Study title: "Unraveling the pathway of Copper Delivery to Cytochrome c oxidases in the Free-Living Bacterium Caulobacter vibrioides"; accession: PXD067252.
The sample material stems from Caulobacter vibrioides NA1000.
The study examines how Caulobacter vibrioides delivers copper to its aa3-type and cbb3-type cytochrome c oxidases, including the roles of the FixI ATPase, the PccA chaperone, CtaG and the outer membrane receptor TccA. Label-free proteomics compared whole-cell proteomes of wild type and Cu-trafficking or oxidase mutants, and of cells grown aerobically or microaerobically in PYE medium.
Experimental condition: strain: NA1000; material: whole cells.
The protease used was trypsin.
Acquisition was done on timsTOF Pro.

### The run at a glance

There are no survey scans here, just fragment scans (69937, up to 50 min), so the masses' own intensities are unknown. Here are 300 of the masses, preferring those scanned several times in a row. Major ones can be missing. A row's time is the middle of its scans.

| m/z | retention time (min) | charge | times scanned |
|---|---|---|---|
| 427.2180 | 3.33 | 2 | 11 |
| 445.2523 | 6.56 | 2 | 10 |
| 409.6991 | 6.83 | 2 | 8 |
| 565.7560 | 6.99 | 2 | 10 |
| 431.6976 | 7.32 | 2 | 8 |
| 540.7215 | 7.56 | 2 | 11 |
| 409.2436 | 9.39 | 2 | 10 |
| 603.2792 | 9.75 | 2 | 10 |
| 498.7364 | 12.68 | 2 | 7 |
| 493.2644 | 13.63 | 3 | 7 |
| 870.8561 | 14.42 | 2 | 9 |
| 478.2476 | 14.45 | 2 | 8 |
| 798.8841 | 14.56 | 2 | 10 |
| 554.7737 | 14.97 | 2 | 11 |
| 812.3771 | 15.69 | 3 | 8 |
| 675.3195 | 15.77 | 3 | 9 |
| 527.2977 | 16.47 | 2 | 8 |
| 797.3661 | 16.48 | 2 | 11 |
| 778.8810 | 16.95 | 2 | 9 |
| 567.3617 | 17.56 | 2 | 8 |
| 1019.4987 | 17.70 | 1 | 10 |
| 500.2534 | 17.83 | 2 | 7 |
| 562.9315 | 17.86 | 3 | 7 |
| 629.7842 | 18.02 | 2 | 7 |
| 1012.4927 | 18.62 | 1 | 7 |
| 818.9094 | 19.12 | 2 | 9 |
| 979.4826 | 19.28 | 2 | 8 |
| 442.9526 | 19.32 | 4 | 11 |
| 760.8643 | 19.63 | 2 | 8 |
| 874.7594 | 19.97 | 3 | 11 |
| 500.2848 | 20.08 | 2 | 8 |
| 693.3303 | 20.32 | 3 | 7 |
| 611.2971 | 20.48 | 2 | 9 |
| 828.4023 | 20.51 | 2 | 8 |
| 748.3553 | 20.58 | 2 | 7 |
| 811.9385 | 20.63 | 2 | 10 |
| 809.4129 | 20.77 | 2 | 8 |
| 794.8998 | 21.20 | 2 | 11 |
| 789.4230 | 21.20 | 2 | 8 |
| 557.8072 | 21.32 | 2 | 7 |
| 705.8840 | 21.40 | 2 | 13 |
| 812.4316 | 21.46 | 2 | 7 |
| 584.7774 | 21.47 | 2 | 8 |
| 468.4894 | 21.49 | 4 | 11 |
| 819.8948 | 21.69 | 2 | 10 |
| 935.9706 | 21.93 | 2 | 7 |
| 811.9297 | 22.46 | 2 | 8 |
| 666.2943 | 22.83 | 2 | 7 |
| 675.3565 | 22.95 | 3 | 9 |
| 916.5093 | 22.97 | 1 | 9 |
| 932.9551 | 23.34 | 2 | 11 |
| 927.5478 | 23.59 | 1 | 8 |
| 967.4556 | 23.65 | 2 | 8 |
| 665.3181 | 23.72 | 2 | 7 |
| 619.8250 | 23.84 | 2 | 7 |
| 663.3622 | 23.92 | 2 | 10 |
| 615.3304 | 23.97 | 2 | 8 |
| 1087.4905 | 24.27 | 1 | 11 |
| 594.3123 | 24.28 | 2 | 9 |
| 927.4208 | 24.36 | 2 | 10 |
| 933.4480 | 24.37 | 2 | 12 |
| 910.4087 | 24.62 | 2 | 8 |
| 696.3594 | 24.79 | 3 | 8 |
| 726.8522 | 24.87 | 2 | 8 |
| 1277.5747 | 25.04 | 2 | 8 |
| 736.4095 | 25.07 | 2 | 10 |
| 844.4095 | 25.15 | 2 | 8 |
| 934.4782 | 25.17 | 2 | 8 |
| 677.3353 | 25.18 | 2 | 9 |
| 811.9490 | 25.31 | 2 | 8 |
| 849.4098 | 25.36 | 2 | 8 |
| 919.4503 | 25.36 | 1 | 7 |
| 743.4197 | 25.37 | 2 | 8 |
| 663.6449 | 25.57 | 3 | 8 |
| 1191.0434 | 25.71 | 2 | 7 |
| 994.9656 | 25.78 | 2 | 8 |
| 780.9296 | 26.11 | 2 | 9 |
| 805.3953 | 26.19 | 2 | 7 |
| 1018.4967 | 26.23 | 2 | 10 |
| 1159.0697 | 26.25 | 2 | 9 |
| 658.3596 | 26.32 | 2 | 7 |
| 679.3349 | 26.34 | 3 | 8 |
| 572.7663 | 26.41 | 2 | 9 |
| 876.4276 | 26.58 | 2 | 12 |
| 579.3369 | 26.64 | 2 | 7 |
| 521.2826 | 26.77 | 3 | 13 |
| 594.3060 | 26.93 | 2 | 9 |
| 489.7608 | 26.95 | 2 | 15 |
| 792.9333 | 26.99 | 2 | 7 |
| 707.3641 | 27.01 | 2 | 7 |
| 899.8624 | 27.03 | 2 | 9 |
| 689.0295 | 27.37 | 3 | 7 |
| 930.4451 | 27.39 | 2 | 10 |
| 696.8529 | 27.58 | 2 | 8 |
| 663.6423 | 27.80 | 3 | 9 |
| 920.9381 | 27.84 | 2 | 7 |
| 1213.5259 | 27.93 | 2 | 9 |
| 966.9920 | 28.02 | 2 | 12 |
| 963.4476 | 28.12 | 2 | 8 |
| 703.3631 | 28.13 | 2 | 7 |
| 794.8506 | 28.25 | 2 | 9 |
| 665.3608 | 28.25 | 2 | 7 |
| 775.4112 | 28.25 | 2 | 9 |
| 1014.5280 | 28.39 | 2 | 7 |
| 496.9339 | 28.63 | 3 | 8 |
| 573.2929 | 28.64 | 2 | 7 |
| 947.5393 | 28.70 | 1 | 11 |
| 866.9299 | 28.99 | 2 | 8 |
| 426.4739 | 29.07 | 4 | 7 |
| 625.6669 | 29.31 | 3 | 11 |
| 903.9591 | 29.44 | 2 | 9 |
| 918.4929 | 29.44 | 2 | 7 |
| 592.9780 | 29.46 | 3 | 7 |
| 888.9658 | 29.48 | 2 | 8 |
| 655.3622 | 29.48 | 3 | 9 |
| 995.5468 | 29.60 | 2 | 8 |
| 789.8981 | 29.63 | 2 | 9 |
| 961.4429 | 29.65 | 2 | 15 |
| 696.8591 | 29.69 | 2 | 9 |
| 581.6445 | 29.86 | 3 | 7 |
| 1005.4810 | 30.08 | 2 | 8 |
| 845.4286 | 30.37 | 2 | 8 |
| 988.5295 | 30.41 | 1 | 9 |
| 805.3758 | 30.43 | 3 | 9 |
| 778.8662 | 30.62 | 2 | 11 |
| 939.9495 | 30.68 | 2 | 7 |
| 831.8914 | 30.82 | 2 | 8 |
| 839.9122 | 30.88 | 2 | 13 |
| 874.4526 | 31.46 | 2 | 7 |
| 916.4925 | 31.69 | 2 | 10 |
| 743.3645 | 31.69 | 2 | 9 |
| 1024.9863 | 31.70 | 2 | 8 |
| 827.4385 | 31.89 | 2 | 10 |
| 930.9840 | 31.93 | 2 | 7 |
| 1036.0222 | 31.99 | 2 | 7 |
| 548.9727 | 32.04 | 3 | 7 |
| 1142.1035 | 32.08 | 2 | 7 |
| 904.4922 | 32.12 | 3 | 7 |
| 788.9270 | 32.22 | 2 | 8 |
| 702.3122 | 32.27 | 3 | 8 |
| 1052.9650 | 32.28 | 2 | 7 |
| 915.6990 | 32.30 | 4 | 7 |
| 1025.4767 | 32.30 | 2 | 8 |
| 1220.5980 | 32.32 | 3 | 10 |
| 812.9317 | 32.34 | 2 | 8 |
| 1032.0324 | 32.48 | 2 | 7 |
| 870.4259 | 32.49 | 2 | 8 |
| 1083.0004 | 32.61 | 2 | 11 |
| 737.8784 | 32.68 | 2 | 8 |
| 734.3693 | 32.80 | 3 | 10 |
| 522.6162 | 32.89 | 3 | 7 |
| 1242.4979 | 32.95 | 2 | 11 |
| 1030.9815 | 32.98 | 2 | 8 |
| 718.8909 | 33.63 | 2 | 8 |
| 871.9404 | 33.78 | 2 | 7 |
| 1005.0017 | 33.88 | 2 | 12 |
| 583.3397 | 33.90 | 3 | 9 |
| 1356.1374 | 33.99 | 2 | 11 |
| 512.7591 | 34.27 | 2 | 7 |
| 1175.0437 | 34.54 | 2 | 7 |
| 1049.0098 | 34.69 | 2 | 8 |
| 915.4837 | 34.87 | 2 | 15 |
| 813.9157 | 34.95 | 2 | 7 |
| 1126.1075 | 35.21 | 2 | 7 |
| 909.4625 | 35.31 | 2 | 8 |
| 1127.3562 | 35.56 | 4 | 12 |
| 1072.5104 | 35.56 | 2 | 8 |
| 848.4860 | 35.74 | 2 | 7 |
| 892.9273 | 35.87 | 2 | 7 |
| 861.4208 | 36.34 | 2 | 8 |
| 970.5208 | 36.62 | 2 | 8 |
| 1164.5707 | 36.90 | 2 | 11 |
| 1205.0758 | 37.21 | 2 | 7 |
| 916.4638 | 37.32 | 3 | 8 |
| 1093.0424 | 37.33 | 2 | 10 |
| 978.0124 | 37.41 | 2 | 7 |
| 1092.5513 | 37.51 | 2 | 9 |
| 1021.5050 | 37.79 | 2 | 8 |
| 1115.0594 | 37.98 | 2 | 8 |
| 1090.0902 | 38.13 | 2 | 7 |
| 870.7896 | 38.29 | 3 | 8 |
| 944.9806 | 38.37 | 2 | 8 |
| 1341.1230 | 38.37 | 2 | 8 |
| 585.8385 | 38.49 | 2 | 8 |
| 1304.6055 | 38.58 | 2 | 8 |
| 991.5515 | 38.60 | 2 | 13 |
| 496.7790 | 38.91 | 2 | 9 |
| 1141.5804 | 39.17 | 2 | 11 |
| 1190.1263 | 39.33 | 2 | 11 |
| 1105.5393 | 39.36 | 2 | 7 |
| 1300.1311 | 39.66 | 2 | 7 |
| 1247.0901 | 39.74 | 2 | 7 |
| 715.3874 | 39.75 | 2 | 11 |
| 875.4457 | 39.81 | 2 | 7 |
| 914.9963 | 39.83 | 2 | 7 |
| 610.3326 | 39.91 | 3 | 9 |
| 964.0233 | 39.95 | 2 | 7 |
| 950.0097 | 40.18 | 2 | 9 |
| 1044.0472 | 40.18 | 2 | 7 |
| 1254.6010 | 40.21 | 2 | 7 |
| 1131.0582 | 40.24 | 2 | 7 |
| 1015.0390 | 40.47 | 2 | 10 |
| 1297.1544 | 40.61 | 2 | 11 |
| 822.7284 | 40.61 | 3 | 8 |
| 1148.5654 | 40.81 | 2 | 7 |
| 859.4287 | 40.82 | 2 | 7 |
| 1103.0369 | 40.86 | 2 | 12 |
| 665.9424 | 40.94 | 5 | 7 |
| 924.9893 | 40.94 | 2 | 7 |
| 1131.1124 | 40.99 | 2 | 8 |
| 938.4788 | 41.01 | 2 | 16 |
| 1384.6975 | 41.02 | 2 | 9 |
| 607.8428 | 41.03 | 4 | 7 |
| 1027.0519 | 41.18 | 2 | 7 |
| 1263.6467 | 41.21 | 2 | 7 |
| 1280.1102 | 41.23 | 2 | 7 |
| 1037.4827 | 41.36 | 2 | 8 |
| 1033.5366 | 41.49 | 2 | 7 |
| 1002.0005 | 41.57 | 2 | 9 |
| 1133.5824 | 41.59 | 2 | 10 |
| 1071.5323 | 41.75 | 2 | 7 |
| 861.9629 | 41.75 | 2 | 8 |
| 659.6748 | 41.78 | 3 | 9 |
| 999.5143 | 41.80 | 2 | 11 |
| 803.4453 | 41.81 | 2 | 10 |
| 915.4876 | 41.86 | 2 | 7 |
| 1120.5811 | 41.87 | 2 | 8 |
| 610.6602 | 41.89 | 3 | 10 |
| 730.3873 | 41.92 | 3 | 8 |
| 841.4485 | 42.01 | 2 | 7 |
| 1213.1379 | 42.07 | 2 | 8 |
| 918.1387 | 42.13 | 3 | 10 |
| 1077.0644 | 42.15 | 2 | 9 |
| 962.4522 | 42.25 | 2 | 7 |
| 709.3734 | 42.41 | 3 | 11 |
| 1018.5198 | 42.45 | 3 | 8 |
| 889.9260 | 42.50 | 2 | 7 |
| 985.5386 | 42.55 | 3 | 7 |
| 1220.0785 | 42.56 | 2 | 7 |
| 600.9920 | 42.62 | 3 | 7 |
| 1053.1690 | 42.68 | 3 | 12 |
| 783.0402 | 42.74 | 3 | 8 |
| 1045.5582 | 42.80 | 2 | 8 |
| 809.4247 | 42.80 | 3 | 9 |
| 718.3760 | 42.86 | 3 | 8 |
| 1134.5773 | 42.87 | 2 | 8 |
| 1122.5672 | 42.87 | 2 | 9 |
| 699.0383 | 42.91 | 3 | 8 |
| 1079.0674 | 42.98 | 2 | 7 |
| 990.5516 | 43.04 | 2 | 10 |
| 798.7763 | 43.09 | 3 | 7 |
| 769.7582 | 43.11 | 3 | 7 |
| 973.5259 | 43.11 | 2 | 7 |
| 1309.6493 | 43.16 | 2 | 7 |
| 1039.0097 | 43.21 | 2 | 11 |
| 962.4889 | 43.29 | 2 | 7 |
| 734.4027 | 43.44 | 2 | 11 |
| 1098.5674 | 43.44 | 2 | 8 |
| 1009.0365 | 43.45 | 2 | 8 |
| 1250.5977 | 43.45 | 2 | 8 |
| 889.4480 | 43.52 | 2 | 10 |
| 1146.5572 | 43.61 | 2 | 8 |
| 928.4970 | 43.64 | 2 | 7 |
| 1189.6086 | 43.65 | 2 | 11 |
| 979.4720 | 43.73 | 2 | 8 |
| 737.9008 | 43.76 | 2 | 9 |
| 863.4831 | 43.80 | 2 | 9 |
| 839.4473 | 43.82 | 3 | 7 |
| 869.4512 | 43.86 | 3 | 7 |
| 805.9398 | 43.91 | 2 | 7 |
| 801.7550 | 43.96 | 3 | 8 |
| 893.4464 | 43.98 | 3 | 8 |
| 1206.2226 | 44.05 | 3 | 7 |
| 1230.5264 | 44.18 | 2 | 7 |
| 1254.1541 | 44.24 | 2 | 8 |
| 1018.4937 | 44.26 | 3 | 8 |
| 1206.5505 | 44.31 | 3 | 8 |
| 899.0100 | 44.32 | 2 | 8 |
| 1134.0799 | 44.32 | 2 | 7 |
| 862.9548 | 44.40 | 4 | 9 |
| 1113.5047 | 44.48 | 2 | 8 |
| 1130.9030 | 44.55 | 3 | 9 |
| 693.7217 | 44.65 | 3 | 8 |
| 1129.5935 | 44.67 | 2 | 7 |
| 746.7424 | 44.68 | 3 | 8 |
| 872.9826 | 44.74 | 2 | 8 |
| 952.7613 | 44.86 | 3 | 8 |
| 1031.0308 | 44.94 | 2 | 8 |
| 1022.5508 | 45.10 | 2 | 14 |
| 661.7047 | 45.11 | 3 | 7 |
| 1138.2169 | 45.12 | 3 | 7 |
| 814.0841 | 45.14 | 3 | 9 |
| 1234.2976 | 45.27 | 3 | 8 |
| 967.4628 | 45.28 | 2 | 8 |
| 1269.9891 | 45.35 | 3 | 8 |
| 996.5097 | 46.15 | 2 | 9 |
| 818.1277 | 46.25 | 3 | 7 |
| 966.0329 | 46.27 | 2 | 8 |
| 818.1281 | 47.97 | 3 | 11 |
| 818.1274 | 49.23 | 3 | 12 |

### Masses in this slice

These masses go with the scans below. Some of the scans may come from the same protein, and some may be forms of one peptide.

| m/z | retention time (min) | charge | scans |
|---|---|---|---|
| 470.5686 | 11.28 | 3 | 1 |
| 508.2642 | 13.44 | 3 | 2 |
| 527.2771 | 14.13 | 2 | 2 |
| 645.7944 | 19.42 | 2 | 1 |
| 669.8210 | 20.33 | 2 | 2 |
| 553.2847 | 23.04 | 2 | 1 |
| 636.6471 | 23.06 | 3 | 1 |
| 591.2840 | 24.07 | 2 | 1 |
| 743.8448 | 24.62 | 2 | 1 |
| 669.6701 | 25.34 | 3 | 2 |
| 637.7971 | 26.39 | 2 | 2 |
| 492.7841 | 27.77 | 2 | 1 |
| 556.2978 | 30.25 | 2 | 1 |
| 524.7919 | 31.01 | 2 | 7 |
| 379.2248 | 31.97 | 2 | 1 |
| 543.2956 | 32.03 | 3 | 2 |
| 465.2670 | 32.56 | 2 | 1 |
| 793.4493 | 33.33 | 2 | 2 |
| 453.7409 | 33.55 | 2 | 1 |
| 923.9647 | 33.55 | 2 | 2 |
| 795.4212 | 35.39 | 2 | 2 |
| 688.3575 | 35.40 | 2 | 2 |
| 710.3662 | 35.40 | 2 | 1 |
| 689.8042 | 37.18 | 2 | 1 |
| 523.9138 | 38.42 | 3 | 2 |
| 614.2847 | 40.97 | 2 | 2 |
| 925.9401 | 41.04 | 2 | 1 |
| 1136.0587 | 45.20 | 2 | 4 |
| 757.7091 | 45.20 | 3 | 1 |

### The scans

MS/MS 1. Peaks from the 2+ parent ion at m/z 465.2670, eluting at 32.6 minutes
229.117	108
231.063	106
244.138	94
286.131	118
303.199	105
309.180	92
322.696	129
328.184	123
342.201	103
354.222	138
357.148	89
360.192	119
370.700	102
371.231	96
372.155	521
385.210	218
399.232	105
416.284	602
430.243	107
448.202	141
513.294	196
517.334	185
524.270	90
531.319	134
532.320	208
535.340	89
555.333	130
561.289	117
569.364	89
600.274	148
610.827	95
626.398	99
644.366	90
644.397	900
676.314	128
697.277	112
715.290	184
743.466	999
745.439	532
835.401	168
Rank 1: SPDLLASVK [70%]
Matched peaks: {"517.334": "y5", "745.439": "y7"}

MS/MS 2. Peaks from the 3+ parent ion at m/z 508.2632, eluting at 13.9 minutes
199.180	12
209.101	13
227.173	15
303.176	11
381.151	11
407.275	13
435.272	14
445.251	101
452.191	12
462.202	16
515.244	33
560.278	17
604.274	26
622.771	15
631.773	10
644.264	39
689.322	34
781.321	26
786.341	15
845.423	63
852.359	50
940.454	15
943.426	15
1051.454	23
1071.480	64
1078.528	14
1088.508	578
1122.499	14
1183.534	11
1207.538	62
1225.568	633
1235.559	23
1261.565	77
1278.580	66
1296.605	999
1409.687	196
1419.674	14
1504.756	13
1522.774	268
Rank 1: LIAHGADREDAAQR [99%]
Matched peaks: {"303.176": "y2", "445.251": "y4", "560.278": "y5", "689.322": "y6", "845.423": "y7", "1088.508": "y10", "1225.568": "y11", "1296.605": "y12", "1409.687": "y13", "227.173": "b2", "435.272": "b4", "1078.528": "b10", "943.426": "y8-NH3", "1071.480": "y10-NH3", "199.180": "a2", "407.275": "a4", "1522.774": "precursor", "209.101": "int(AH)", "381.151": "int(HGAD)"}

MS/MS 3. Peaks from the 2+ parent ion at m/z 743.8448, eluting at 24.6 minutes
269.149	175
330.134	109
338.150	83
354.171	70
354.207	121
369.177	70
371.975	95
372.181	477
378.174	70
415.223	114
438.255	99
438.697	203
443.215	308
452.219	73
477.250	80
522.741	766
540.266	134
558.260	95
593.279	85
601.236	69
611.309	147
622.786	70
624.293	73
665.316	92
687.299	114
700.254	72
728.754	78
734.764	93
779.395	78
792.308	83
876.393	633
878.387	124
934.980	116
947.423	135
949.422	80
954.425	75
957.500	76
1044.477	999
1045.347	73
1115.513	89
Rank 1: IEEAPAPGMDEATR [90%]
Matched peaks: {"876.393": "y8", "438.697": "y8²⁺", "947.423": "y9", "1044.477": "y10", "522.741": "y10²⁺", "1115.513": "y11", "558.260": "y11²⁺", "622.786": "y12²⁺", "687.299": "y13²⁺", "443.215": "b4", "540.266": "b5", "369.177": "int(EAPA)"}

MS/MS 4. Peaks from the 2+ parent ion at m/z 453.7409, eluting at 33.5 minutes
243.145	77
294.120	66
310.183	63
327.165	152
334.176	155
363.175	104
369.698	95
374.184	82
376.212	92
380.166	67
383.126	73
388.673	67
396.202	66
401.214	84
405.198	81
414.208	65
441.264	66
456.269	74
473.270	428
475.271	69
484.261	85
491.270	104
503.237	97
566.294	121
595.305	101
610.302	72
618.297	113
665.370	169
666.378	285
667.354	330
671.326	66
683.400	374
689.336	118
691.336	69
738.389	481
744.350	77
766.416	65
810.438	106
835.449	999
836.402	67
Rank 1: APAGHPSAAK [99%]
Matched peaks: {"473.270": "y5", "667.354": "y7", "334.176": "y7²⁺", "738.389": "y8", "369.698": "y8²⁺", "835.449": "y9", "618.297": "b7", "689.336": "b8", "671.326": "b8-H2O", "327.165": "int(PSAA)", "363.175": "int(PAGH)"}

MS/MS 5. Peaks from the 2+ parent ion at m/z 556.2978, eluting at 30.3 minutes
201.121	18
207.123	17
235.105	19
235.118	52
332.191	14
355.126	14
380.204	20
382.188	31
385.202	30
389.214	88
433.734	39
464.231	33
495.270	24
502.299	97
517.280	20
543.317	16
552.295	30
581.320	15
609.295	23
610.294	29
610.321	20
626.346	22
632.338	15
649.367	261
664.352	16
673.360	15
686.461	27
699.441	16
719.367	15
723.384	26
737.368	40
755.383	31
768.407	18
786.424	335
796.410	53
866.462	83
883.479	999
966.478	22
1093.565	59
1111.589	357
Rank 1: DIPHFIGGQK [99%]
Matched peaks: {"332.191": "y3", "389.214": "y4", "502.299": "y5", "649.367": "y6", "786.424": "y7", "883.479": "y8", "610.294": "b5", "723.384": "b6", "632.338": "y6-NH3", "385.202": "y7-NH3²⁺", "433.734": "y8-NH3²⁺", "201.121": "a2", "1111.589": "precursor", "207.123": "int(PH-CO)", "235.118": "int(PH)", "382.188": "int(PHF)", "495.270": "int(IPHF)", "552.295": "int(PHFIG)"}

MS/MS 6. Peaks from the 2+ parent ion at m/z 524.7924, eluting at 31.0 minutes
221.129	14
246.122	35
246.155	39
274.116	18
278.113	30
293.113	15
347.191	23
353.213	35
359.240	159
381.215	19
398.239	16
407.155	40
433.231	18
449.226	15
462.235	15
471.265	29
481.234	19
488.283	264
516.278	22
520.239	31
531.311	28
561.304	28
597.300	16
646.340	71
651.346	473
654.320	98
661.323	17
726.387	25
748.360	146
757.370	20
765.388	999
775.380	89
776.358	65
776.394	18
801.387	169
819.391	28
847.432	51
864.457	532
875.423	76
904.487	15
Rank 1: ALVNYEIAR [99%]
Matched peaks: {"246.155": "y2", "359.240": "y3", "488.283": "y4", "651.346": "y5", "765.388": "y6", "864.457": "y7", "398.239": "b4", "561.304": "b5", "748.360": "y6-NH3", "847.432": "y7-NH3", "381.215": "b4-NH3", "516.278": "precursor-NH3²⁺", "278.113": "int(NY)", "293.113": "int(YE)", "407.155": "int(NYE)", "520.239": "int(NYEI)"}

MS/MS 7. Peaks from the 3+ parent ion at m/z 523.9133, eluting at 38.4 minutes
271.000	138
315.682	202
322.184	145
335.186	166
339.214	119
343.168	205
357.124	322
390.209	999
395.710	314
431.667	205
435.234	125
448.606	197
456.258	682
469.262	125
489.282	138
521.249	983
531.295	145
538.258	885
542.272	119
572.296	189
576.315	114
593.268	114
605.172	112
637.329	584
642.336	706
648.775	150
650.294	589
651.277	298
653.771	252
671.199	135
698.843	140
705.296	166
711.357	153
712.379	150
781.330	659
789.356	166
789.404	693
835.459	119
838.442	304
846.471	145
Rank 1: ADRIWFMEMNTR [99%]
Matched peaks: {"390.209": "y3", "521.249": "y4", "650.294": "y5", "781.330": "y6", "343.168": "b3", "456.258": "b4", "642.336": "b5", "789.404": "b6"}

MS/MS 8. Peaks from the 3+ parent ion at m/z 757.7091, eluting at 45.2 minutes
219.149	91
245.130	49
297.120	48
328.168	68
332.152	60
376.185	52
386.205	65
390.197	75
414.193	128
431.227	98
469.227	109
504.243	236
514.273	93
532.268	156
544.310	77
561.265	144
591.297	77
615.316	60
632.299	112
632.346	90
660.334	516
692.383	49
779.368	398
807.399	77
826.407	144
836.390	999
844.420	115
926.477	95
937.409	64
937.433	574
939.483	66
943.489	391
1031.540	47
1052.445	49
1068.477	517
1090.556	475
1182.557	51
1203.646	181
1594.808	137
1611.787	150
Rank 1: FVEQGVPSVFLMTGFQNGGEK [99%]
Matched peaks: {"390.197": "y4", "632.299": "y6", "779.368": "y7", "836.390": "y8", "937.433": "y9", "469.227": "y9²⁺", "1068.477": "y10", "1611.787": "y15", "376.185": "b3", "504.243": "b4", "561.265": "b5", "660.334": "b6", "844.420": "b8", "943.489": "b9", "1090.556": "b10", "1203.646": "b11", "826.407": "b8-H2O", "219.149": "a2", "245.130": "int(LM)", "431.227": "int(PSVF)", "544.310": "int(PSVFL)"}

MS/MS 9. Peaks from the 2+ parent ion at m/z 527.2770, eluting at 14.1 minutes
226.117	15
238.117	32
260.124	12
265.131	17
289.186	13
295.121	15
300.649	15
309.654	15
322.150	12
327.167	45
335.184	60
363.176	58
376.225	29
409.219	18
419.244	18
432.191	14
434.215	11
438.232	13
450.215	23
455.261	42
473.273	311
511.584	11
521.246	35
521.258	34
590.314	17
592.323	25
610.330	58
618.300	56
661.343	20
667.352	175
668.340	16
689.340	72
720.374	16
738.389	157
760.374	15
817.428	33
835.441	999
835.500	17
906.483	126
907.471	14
Against scan 4, this peptide measures about 147.07 Da heavier. The peaks in common include scan 4's y5, y7, y8 and y9.
Rank 1: FAPAGHPSAAK [99%]
Matched peaks: {"289.186": "y3", "473.273": "y5", "610.330": "y6", "667.352": "y7", "738.389": "y8", "835.441": "y9", "906.483": "y10", "455.261": "y5-H2O", "592.323": "y6-H2O", "720.374": "y8-H2O", "817.428": "y9-H2O", "409.219": "y9-H2O²⁺", "226.117": "int(PAG)", "322.150": "int(HPS)", "327.167": "int(PSAA)", "363.176": "int(PAGH)"}

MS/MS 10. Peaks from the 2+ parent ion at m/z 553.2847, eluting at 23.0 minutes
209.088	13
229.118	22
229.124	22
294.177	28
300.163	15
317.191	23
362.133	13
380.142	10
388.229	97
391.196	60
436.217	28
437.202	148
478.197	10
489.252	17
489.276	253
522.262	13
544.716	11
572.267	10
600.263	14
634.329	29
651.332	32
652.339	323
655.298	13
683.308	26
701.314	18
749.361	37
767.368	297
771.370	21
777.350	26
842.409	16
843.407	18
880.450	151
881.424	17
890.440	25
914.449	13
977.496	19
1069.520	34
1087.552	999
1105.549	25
Rank 1: QPIDYTAAAR [99%]
Matched peaks: {"317.191": "y3", "388.229": "y4", "489.276": "y5", "652.339": "y6", "767.368": "y7", "880.450": "y8", "977.496": "y9", "489.252": "y9²⁺", "300.163": "y3-NH3", "634.329": "y6-H2O", "749.361": "y7-H2O", "209.088": "b2-NH3", "436.217": "b4-H2O", "437.202": "b4-NH3", "600.263": "b5-NH3", "701.314": "b6-NH3", "771.370": "b7-H2O", "842.409": "b8-H2O", "229.118": "int(ID)", "362.133": "int(DYT-H2O)", "380.142": "int(DYT)"}

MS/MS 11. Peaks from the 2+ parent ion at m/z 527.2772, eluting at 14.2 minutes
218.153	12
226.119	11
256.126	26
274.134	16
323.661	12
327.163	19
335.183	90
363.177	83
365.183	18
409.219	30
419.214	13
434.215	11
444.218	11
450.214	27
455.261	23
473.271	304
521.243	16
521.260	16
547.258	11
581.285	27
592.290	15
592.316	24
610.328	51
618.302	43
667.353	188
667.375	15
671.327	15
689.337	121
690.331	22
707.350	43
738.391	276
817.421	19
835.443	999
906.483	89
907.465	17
The same precursor as scan 9 and at about the same time. Recurring here: that scan's y5, y6, y7, y8, y9 and y10.
Rank 1: FAPAGHPSAAK [99%]
Matched peaks: {"218.153": "y2", "473.271": "y5", "610.328": "y6", "667.353": "y7", "738.391": "y8", "835.443": "y9", "906.483": "y10", "444.218": "b5", "581.285": "b6", "455.261": "y5-H2O", "592.316": "y6-H2O", "817.421": "y9-H2O", "409.219": "y9-H2O²⁺", "226.119": "int(PAG)", "363.177": "int(PAGH)"}

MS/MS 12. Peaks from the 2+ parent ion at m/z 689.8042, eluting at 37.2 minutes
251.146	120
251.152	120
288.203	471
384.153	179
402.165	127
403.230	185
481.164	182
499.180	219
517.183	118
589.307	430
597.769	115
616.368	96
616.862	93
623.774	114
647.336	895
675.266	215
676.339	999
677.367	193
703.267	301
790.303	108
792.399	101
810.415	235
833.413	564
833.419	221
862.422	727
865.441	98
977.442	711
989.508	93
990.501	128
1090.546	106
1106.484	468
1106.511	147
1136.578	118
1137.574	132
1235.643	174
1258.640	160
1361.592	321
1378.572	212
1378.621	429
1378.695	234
Rank 1: GGGTEDWSWDIR [99%]
Matched peaks: {"288.203": "y2", "403.230": "y3", "589.307": "y4", "676.339": "y5", "862.422": "y6", "977.442": "y7", "1106.484": "y8", "402.165": "b5", "517.183": "b6", "703.267": "b7", "790.303": "b8", "623.774": "y10-H2O²⁺", "384.153": "b5-H2O", "499.180": "b6-H2O"}

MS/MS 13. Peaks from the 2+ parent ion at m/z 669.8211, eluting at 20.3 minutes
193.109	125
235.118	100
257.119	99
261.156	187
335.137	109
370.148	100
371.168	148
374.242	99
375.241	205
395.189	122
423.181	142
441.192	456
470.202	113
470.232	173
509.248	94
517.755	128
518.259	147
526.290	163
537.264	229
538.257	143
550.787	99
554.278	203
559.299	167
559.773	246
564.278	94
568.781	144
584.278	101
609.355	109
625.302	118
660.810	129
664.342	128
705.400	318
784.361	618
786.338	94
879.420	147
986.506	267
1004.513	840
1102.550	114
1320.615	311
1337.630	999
Rank 1: GYNPDSPPHLNK [90%]
Matched peaks: {"261.156": "y2", "374.242": "y3", "705.400": "y6", "1004.513": "y9", "559.773": "y10²⁺", "335.137": "b3", "986.506": "y9-H2O", "550.787": "y10-H2O²⁺", "660.810": "precursor-H2O²⁺", "559.299": "int(PPHLN)"}

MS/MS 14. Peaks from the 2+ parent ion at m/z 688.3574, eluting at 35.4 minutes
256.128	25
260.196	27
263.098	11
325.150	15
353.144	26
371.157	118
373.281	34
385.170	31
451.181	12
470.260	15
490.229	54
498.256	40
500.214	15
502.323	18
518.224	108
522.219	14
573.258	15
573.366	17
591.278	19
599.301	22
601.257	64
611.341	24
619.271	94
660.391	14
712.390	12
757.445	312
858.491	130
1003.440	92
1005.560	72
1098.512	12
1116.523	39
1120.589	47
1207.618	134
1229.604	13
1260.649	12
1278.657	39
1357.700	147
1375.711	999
Rank 1: PASDFTPSAEIIK [99%]
Matched peaks: {"260.196": "y2", "373.281": "y3", "502.323": "y4", "573.366": "y5", "660.391": "y6", "757.445": "y7", "858.491": "y8", "1005.560": "y9", "1120.589": "y10", "1207.618": "y11", "1278.657": "y12", "256.128": "b3", "371.157": "b4", "518.224": "b5", "619.271": "b6", "1003.440": "b10", "1116.523": "b11", "1229.604": "b12", "1260.649": "y12-H2O", "353.144": "b4-H2O", "500.214": "b5-H2O", "601.257": "b6-H2O", "1098.512": "b11-H2O", "490.229": "a5", "591.278": "a6", "1375.711": "precursor", "385.170": "int(PSAE)", "451.181": "int(SDFT)", "498.256": "int(PSAEI)", "611.341": "int(PSAEII)"}

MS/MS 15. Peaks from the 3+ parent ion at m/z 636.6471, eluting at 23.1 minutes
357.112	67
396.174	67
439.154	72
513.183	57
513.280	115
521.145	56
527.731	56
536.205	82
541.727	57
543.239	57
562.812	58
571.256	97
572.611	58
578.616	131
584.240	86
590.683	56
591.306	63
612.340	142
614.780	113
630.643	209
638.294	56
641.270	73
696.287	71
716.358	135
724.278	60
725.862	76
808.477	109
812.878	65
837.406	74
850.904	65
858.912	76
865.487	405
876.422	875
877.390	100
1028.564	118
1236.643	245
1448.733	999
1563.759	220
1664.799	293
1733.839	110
Rank 1: GVSTDPDAHYGPVVSAAHK [99%]
Matched peaks: {"513.280": "y5", "612.340": "y6", "808.477": "y8", "865.487": "y9", "1028.564": "y10", "1236.643": "y12", "1448.733": "y14", "1563.759": "y15", "1664.799": "y16", "876.422": "y17²⁺", "812.878": "b17²⁺", "716.358": "y14-NH3²⁺", "1733.839": "y17-H2O", "541.727": "b11-H2O²⁺", "630.643": "precursor-H2O³⁺", "641.270": "int(PDAHYG)"}

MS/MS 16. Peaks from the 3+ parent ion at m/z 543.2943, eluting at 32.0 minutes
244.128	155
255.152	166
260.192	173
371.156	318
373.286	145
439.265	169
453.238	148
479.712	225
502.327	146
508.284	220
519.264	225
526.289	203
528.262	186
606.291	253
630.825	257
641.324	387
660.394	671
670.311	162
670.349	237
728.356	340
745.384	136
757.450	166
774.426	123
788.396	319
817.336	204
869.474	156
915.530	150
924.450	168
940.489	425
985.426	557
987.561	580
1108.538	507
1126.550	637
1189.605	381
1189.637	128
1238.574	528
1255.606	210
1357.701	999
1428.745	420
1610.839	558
Compared with scan 14, the neutral mass is about 252.16 Da heavier. Recurring here: scan 14's y2, y3, y4, y6 and y7. Moved by the same mass: scan 14's b10 to 1255.606 (b13 here).
Rank 1: KAAPASDFT(-18.01)PSAEIIK [90%]
Matched peaks: {"260.192": "y2", "373.286": "y3", "502.327": "y4", "660.394": "y6", "757.450": "y7", "987.561": "y9", "1189.605": "y11", "630.825": "y12²⁺", "1357.701": "y13", "453.238": "y13³⁺", "1428.745": "y14", "439.265": "b5", "526.289": "b6", "641.324": "b7", "788.396": "b8", "528.262": "b11²⁺", "1126.550": "b12", "1255.606": "b13", "670.349": "y13-H2O²⁺", "508.284": "b6-H2O", "519.264": "b11-H2O²⁺", "1108.538": "b12-H2O", "1238.574": "b13-NH3", "371.156": "int(PASD)"}

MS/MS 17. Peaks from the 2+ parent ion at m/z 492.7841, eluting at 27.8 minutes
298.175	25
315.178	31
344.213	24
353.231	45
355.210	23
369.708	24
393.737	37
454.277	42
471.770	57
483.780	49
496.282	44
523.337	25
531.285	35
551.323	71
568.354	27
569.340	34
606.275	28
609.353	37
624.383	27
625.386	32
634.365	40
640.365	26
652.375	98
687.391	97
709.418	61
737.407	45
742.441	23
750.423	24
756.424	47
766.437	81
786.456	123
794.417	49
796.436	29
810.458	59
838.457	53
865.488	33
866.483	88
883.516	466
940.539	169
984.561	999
Rank 1: TPVRPTWK [99%]
Matched peaks: {"531.285": "y4", "687.391": "y5", "786.456": "y6", "393.737": "y6²⁺", "883.516": "y7", "298.175": "b3", "454.277": "b4", "551.323": "b5", "652.375": "b6", "838.457": "b7", "315.178": "y2-H2O", "865.488": "y7-H2O", "866.483": "y7-NH3", "634.365": "b6-H2O", "523.337": "a5", "624.383": "a6", "810.458": "a7", "483.780": "precursor-H2O²⁺", "984.561": "precursor", "353.231": "int(PVR)", "355.210": "int(RPT)", "737.407": "int(PVRPTW)"}

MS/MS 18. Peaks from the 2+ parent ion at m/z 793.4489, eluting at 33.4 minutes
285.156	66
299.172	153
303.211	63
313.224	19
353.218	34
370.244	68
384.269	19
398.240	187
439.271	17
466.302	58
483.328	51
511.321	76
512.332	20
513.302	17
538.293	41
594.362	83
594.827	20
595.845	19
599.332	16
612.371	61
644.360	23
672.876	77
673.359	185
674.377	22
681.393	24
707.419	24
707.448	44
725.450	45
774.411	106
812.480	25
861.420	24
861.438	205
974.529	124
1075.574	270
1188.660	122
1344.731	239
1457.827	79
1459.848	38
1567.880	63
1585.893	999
Rank 1: GAIGVITLSTPSGEKR [99%]
Matched peaks: {"303.211": "y2", "673.359": "y6", "774.411": "y7", "861.438": "y8", "974.529": "y9", "1075.574": "y10", "538.293": "y10²⁺", "1188.660": "y11", "594.827": "y11²⁺", "644.360": "y12²⁺", "1344.731": "y13", "672.876": "y13²⁺", "1457.827": "y14", "299.172": "b4", "398.240": "b5", "511.321": "b6", "612.371": "b7", "725.450": "b8", "812.480": "b9", "594.362": "b7-H2O", "707.448": "b8-H2O", "370.244": "a5", "483.328": "a6", "1585.893": "precursor"}

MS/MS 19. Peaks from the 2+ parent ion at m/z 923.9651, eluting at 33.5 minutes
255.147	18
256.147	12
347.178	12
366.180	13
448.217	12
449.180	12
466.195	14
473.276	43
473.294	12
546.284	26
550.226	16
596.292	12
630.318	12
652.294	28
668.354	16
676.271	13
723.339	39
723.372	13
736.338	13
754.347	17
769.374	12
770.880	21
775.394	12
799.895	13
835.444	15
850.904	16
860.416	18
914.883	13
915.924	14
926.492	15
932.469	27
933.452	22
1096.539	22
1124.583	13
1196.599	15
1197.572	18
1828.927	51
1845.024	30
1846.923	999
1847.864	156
Rank 1: KGDFFGAAFAPAGHPSAAK [90%]
Matched peaks: {"473.276": "y5", "835.444": "y9", "1124.583": "y12", "448.217": "b4", "723.339": "b7", "850.904": "b18²⁺", "770.880": "b16-H2O²⁺", "1846.923": "precursor"}
Looks chimeric with: YSGSASVTYEASVGDNLK/2 at m/z 924.44, with b5 466.195, y5 546.284, b7 652.294, y9 932.469

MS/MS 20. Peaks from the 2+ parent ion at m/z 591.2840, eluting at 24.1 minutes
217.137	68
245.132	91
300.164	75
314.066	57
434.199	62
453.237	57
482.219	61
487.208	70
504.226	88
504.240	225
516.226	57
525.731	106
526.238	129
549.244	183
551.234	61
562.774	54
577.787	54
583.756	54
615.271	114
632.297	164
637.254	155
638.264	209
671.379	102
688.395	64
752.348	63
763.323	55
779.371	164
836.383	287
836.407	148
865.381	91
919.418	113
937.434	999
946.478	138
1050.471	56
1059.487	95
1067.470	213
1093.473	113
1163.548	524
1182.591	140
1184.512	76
Relative to scan 8, this peptide measures about 1089.55 Da lighter. The peaks in common include scan 8's y6, y7, y8 and y9.
Rank 1: LMTGFQNGGEK [99%]
Matched peaks: {"504.240": "y5", "632.297": "y6", "779.371": "y7", "836.383": "y8", "937.434": "y9", "245.132": "b2", "487.208": "y5-NH3", "615.271": "y6-NH3", "919.418": "y9-H2O", "1050.471": "y10-H2O", "525.731": "y10-H2O²⁺", "217.137": "a2", "434.199": "int(TGFQ)", "526.238": "y10-H2O²⁺ M+1"}

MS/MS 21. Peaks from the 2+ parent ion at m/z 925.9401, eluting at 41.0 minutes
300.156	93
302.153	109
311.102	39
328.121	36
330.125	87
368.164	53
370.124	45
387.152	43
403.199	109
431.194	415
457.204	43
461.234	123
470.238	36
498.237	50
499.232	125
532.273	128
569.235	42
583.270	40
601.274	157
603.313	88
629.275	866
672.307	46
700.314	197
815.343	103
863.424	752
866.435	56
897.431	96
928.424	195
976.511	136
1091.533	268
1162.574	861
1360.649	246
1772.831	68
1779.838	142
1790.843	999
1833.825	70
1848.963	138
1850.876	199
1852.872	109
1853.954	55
Rank 1: unassigned

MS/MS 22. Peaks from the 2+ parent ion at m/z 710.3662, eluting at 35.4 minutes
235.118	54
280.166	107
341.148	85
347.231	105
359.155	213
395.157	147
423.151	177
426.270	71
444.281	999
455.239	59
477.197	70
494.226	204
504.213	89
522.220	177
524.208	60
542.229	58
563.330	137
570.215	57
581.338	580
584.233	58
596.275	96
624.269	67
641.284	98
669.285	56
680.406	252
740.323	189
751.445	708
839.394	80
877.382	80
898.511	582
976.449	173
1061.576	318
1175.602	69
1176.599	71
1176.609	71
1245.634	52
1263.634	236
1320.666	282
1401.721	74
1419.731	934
Rank 1: VGSDYFAVHPTVK [99%]
Matched peaks: {"347.231": "y3", "444.281": "y4", "581.338": "y5", "680.406": "y6", "751.445": "y7", "898.511": "y8", "1061.576": "y9", "1176.609": "y10", "1263.634": "y11", "1320.666": "y12", "359.155": "b4", "522.220": "b5", "669.285": "b6", "740.323": "b7", "839.394": "b8", "976.449": "b9", "426.270": "y4-H2O", "563.330": "y5-H2O", "1245.634": "y11-H2O", "341.148": "b4-H2O", "504.213": "b5-H2O", "494.226": "a5", "1419.731": "precursor", "235.118": "int(HP)", "423.151": "int(GSDY)", "455.239": "int(FAVH)"}

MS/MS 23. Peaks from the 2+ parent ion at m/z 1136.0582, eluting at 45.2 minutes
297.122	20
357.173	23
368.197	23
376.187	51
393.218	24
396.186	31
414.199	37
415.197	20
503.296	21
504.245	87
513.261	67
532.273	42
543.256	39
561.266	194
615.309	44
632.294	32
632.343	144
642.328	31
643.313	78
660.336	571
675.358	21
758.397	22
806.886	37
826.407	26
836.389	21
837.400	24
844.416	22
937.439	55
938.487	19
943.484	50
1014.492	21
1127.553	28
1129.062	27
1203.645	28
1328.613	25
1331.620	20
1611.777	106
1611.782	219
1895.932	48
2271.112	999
The same neutral mass as scan 8, at another charge and at about the same time. The peaks in common include scan 8's b6, b8, b9, b11, y6, y8, y9 and y15.
Rank 1: FVEQGVPSVFLMTGFQNGGEK [99%]
Matched peaks: {"632.294": "y6", "836.389": "y8", "937.439": "y9", "1328.613": "y12", "1611.782": "y15", "1895.932": "y18", "376.187": "b3", "504.245": "b4", "561.266": "b5", "660.336": "b6", "844.416": "b8", "943.484": "b9", "1203.645": "b11", "543.256": "b5-H2O", "642.328": "b6-H2O", "643.313": "b6-NH3", "826.407": "b8-H2O", "632.343": "a6", "1127.553": "precursor-NH3²⁺", "2271.112": "precursor", "414.199": "int(VEQG)", "675.358": "int(PSVFLM)"}

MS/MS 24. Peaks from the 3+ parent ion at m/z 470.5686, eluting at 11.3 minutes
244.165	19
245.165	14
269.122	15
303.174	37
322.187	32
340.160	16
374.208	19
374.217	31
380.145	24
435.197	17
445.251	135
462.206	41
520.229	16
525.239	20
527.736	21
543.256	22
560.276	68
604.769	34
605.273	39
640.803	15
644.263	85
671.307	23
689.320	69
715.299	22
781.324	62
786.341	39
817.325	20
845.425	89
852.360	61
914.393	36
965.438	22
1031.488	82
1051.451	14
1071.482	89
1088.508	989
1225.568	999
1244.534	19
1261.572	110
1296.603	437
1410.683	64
Compared with scan 2, this peptide measures about 113.08 Da lighter. The peaks in common include that scan's y2, y4, y5, y6, y7, y10, y11 and y12. Moved by the same mass: scan 2's b4 to 322.187 (b3 here), b10 to 965.438 (b9 here).
Rank 1: IAHGADREDAAQR [99%]
Matched peaks: {"303.174": "y2", "374.217": "y3", "445.251": "y4", "560.276": "y5", "689.320": "y6", "845.425": "y7", "1031.488": "y9", "1088.508": "y10", "1225.568": "y11", "1296.603": "y12", "322.187": "b3", "965.438": "b9", "543.256": "y5-NH3", "671.307": "y6-H2O", "1071.482": "y10-NH3", "604.769": "y11-NH3²⁺", "605.273": "y11-NH3²⁺ M+1"}

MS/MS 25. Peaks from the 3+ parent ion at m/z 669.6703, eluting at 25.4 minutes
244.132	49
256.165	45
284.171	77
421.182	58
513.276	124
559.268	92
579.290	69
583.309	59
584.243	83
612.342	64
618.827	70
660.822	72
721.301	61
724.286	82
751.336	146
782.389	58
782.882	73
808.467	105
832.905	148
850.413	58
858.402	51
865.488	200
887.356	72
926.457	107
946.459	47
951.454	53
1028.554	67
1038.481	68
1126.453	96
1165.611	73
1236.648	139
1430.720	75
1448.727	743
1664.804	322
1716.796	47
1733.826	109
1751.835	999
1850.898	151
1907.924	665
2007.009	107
Against scan 15, the neutral mass is about 99.07 Da heavier. Recurring here: that scan's y5, y6, y8, y9, y10, y12, y14 and y16.
Rank 1: VGVSTDPDAHYGPVVSAAHK [99%]
Matched peaks: {"284.171": "y2", "513.276": "y5", "612.342": "y6", "808.467": "y8", "865.488": "y9", "1028.554": "y10", "1165.611": "y11", "583.309": "y11²⁺", "1236.648": "y12", "618.827": "y12²⁺", "1448.727": "y14", "1664.804": "y16", "832.905": "y16²⁺", "1751.835": "y17", "1850.898": "y18", "1907.924": "y19", "256.165": "b3", "559.268": "b6", "1430.720": "y14-H2O", "1733.826": "y17-H2O", "421.182": "int(PDAH)", "584.243": "int(PDAHY)"}

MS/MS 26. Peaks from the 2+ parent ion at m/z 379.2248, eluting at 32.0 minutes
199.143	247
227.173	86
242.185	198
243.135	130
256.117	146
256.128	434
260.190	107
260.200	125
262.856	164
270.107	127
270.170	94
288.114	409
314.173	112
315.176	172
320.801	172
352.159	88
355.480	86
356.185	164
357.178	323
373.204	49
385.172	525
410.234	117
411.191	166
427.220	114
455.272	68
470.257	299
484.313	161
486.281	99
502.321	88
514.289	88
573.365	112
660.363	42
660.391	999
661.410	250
Against scan 14, this peptide measures about 618.27 Da lighter. Shared peaks include that scan's y2, y4, y5 and y6. Shifted by that mass: scan 14's b10 to 385.172 (b4 here).
Rank 1: PSAEIIK [98%]
Matched peaks: {"260.200": "y2", "502.321": "y4", "573.365": "y5", "660.391": "y6", "256.128": "b3", "385.172": "b4", "242.185": "y2-H2O", "484.313": "y4-H2O", "357.178": "a4", "314.173": "int(AEI)"}

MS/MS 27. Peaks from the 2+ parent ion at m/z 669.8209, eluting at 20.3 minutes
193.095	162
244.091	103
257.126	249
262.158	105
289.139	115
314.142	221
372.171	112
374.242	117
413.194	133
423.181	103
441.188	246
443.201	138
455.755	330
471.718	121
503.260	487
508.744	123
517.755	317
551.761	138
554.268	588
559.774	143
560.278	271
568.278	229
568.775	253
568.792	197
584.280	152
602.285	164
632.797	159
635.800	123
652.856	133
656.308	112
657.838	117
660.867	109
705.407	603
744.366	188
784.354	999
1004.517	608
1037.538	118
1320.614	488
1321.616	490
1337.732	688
The same precursor as scan 13 and at about the same time. Recurring here: that scan's y3, y6, y9 and y10²⁺.
Rank 1: GYNPDSPPHLNK [90%]
Matched peaks: {"374.242": "y3", "705.407": "y6", "1004.517": "y9", "559.774": "y10²⁺", "632.797": "y11-NH3²⁺", "193.095": "a2"}

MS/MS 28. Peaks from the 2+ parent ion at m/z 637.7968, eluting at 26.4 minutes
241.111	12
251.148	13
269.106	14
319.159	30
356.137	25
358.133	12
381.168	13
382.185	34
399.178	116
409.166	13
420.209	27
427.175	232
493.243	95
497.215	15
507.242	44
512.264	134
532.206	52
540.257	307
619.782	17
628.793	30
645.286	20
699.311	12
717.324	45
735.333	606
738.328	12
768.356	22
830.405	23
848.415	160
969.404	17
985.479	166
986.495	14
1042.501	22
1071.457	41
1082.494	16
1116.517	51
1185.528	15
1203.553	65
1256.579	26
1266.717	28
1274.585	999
Rank 1: ASMHLPMSTDGK [99%]
Matched peaks: {"319.159": "y3", "420.209": "y4", "507.242": "y5", "735.333": "y7", "848.415": "y8", "985.479": "y9", "493.243": "y9²⁺", "1116.517": "y10", "1203.553": "y11", "427.175": "b4", "540.257": "b5", "768.356": "b7", "1071.457": "b10", "717.324": "y7-H2O", "830.405": "y8-H2O", "1185.528": "y11-H2O", "409.166": "b4-H2O", "399.178": "a4", "512.264": "a5", "628.793": "precursor-H2O²⁺", "1274.585": "precursor", "241.111": "int(MH-CO)", "251.148": "int(HL)", "269.106": "int(MH)", "356.137": "int(SMH)", "532.206": "int(PMSTD)"}

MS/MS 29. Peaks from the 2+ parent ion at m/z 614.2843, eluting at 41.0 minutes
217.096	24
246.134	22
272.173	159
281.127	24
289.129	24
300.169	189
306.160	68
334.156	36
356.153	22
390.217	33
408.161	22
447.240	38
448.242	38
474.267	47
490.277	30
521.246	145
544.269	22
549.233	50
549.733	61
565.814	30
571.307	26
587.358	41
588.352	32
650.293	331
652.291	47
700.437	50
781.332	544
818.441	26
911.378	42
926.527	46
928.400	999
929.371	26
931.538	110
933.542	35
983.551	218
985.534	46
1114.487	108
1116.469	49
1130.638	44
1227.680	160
Relative to scan 7, the neutral mass is about 342.16 Da lighter. Shared peaks include that scan's y3, y4, y5 and y6. Shifted by that mass: scan 7's b5 to 300.169 (b2 here), b6 to 447.240 (b3 here).
Rank 1: IWFMEMNTR [99%]
Matched peaks: {"390.217": "y3", "521.246": "y4", "650.293": "y5", "781.332": "y6", "928.400": "y7", "1114.487": "y8", "300.169": "b2", "447.240": "b3", "911.378": "y7-NH3", "549.233": "y8-NH3²⁺", "272.173": "a2", "306.160": "int(WF-CO)", "334.156": "int(WF)", "408.161": "int(FME)", "549.733": "y8-NH3²⁺ M+1"}

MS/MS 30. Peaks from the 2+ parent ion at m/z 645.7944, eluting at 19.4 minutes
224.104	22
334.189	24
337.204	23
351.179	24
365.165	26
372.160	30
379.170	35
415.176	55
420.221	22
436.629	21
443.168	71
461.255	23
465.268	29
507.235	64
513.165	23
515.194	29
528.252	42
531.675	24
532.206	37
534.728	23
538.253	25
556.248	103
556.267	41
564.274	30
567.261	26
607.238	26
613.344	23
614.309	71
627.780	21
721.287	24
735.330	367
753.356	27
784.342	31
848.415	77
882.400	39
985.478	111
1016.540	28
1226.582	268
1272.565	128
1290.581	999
Compared with scan 28, the neutral mass is about 16.00 Da heavier. The peaks in common include that scan's y5, y7, y8 and y9. Moved by the same mass: scan 28's b4 to 443.168, b5 to 556.248, b7 to 784.342.
Rank 1: ASM(+15.99)HLPMSTDGK [90%]
Matched peaks: {"507.235": "y5", "735.330": "y7", "848.415": "y8", "985.478": "y9", "443.168": "b4", "556.248": "b5", "784.342": "b7", "379.170": "b4-CH4SO", "415.176": "a4", "528.252": "a5", "1290.581": "precursor", "532.206": "int(PMSTD)"}

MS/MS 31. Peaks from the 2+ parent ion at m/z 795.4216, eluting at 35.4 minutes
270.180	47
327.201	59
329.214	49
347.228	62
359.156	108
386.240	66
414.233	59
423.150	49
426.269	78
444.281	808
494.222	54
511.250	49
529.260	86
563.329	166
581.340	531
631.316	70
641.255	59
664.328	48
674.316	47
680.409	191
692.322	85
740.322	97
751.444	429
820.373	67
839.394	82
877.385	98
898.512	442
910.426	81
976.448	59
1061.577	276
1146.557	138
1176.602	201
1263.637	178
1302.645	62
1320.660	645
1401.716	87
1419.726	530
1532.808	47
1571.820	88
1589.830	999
Relative to scan 22, the neutral mass is about 170.11 Da heavier. Shared peaks include that scan's y5, y6, y7, y8, y9, y10, y11 and y12. Shifted by that mass: that scan's b4 to 529.260 (b6 here), b5 to 692.322 (b7 here), b6 to 839.394 (b8 here), b7 to 910.426 (b9 here), b9 to 1146.557 (b11 here).
Rank 1: GLVGSDYFAVHPTVK [99%]
Matched peaks: {"347.228": "y3", "444.281": "y4", "581.340": "y5", "680.409": "y6", "751.444": "y7", "898.512": "y8", "1061.577": "y9", "1176.602": "y10", "1263.637": "y11", "1320.660": "y12", "1419.726": "y13", "1532.808": "y14", "270.180": "b3", "327.201": "b4", "414.233": "b5", "529.260": "b6", "692.322": "b7", "839.394": "b8", "910.426": "b9", "1146.557": "b11", "329.214": "y3-H2O", "426.269": "y4-H2O", "563.329": "y5-H2O", "1302.645": "y12-H2O", "1401.716": "y13-H2O", "511.250": "b6-H2O", "674.316": "b7-H2O", "386.240": "a5", "664.328": "a7", "1589.830": "precursor", "359.156": "int(VGSD)", "423.150": "int(GSDY)"}

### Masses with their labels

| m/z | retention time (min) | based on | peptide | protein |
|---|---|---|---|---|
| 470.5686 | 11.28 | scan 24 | IAHGADREDAAQR | Methylcrotonyl-CoA carboxylase biotin-containing subunit (A0A0H3C9X8) |
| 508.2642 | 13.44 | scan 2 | LIAHGADREDAAQR | Methylcrotonyl-CoA carboxylase biotin-containing subunit (A0A0H3C9X8) |
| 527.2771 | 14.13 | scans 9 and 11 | FAPAGHPSAAK | Aminopeptidase (A0A0H3CBT6) |
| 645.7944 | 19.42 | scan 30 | ASM(+15.99)HLPMSTDGK | Methylcrotonyl-CoA carboxylase biotin-containing subunit (A0A0H3C9X8) |
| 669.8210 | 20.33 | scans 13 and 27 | GYNPDSPPHLNK | Glucosamine-6-phosphate deaminase (A0A0H3C515) |
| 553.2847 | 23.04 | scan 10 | QPIDYTAAAR | Aminopeptidase (A0A0H3CBT6) |
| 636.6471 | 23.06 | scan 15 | GVSTDPDAHYGPVVSAAHK | iolA |
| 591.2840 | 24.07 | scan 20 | LMTGFQNGGEK | Aminopeptidase (A0A0H3CBT6) |
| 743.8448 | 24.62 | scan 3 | IEEAPAPGMDEATR | Methylcrotonyl-CoA carboxylase biotin-containing subunit (A0A0H3C9X8) |
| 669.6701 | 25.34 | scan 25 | VGVSTDPDAHYGPVVSAAHK | iolA |
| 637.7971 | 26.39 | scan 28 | ASMHLPMSTDGK | Methylcrotonyl-CoA carboxylase biotin-containing subunit (A0A0H3C9X8) |
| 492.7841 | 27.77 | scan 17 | TPVRPTWK | Aminopeptidase (A0A0H3CBT6) |
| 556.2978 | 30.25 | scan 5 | DIPHFIGGQK | iolA |
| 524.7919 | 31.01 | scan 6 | ALVNYEIAR | Aminopeptidase (A0A0H3CBT6) |
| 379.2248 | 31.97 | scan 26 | PSAEIIK | Aminopeptidase (A0A0H3CBT6) |
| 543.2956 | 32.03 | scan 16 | KAAPASDFT(-18.01)PSAEIIK | Aminopeptidase (A0A0H3CBT6) |
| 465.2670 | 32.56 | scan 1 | SPDLLASVK (uncertain) | Glucosamine-6-phosphate deaminase (A0A0H3C515), if the peptide is right |
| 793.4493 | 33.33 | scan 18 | GAIGVITLSTPSGEKR | Aminopeptidase (A0A0H3CBT6) |
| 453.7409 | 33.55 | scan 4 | APAGHPSAAK | Aminopeptidase (A0A0H3CBT6) |
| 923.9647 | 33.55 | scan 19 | KGDFFGAAFAPAGHPSAAK | Aminopeptidase (A0A0H3CBT6) |
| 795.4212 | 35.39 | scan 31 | GLVGSDYFAVHPTVK | Aminopeptidase (A0A0H3CBT6) |
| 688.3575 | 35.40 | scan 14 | PASDFTPSAEIIK | Aminopeptidase (A0A0H3CBT6) |
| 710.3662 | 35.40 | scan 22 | VGSDYFAVHPTVK | Aminopeptidase (A0A0H3CBT6) |
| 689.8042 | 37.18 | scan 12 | GGGTEDWSWDIR | Methylcrotonyl-CoA carboxylase biotin-containing subunit (A0A0H3C9X8) |
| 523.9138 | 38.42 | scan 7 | ADRIWFMEMNTR | Methylcrotonyl-CoA carboxylase biotin-containing subunit (A0A0H3C9X8) |
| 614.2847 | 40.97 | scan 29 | IWFMEMNTR | Methylcrotonyl-CoA carboxylase biotin-containing subunit (A0A0H3C9X8) |
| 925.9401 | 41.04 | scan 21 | unknown | - |
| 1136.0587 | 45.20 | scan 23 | FVEQGVPSVFLMTGFQNGGEK | Aminopeptidase (A0A0H3CBT6) |
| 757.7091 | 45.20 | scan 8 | FVEQGVPSVFLMTGFQNGGEK | Aminopeptidase (A0A0H3CBT6) |

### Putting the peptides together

- Scans 2, 3, 7, 12, 24, 28, 29 and 30: 7 peptides of Methylcrotonyl-CoA carboxylase biotin-containing subunit (CCNA_02250, A0A0H3C9X8). These scans cover residues 239-252, 286-297, 393-406, 500-511 and 521-532 of its 654 residues.
- Scans 4, 6, 8, 9, 10, 11, 14, 16, 17, 18, 19, 20, 22, 23, 26 and 31: 14 peptides of Aminopeptidase (CCNA_02933, A0A0H3CBT6). These scans cover residues 42-57, 214-229, 402-416, 482-502, 521-530, 532-540 and 545-571 of its 571 residues.
- Scans 5, 15 and 25: 3 peptides of methylmalonate-semialdehyde dehydrogenase (CoA acylating) (iolA, A0A0H3C960). These scans cover residues 4-13 and 312-331 of its 500 residues.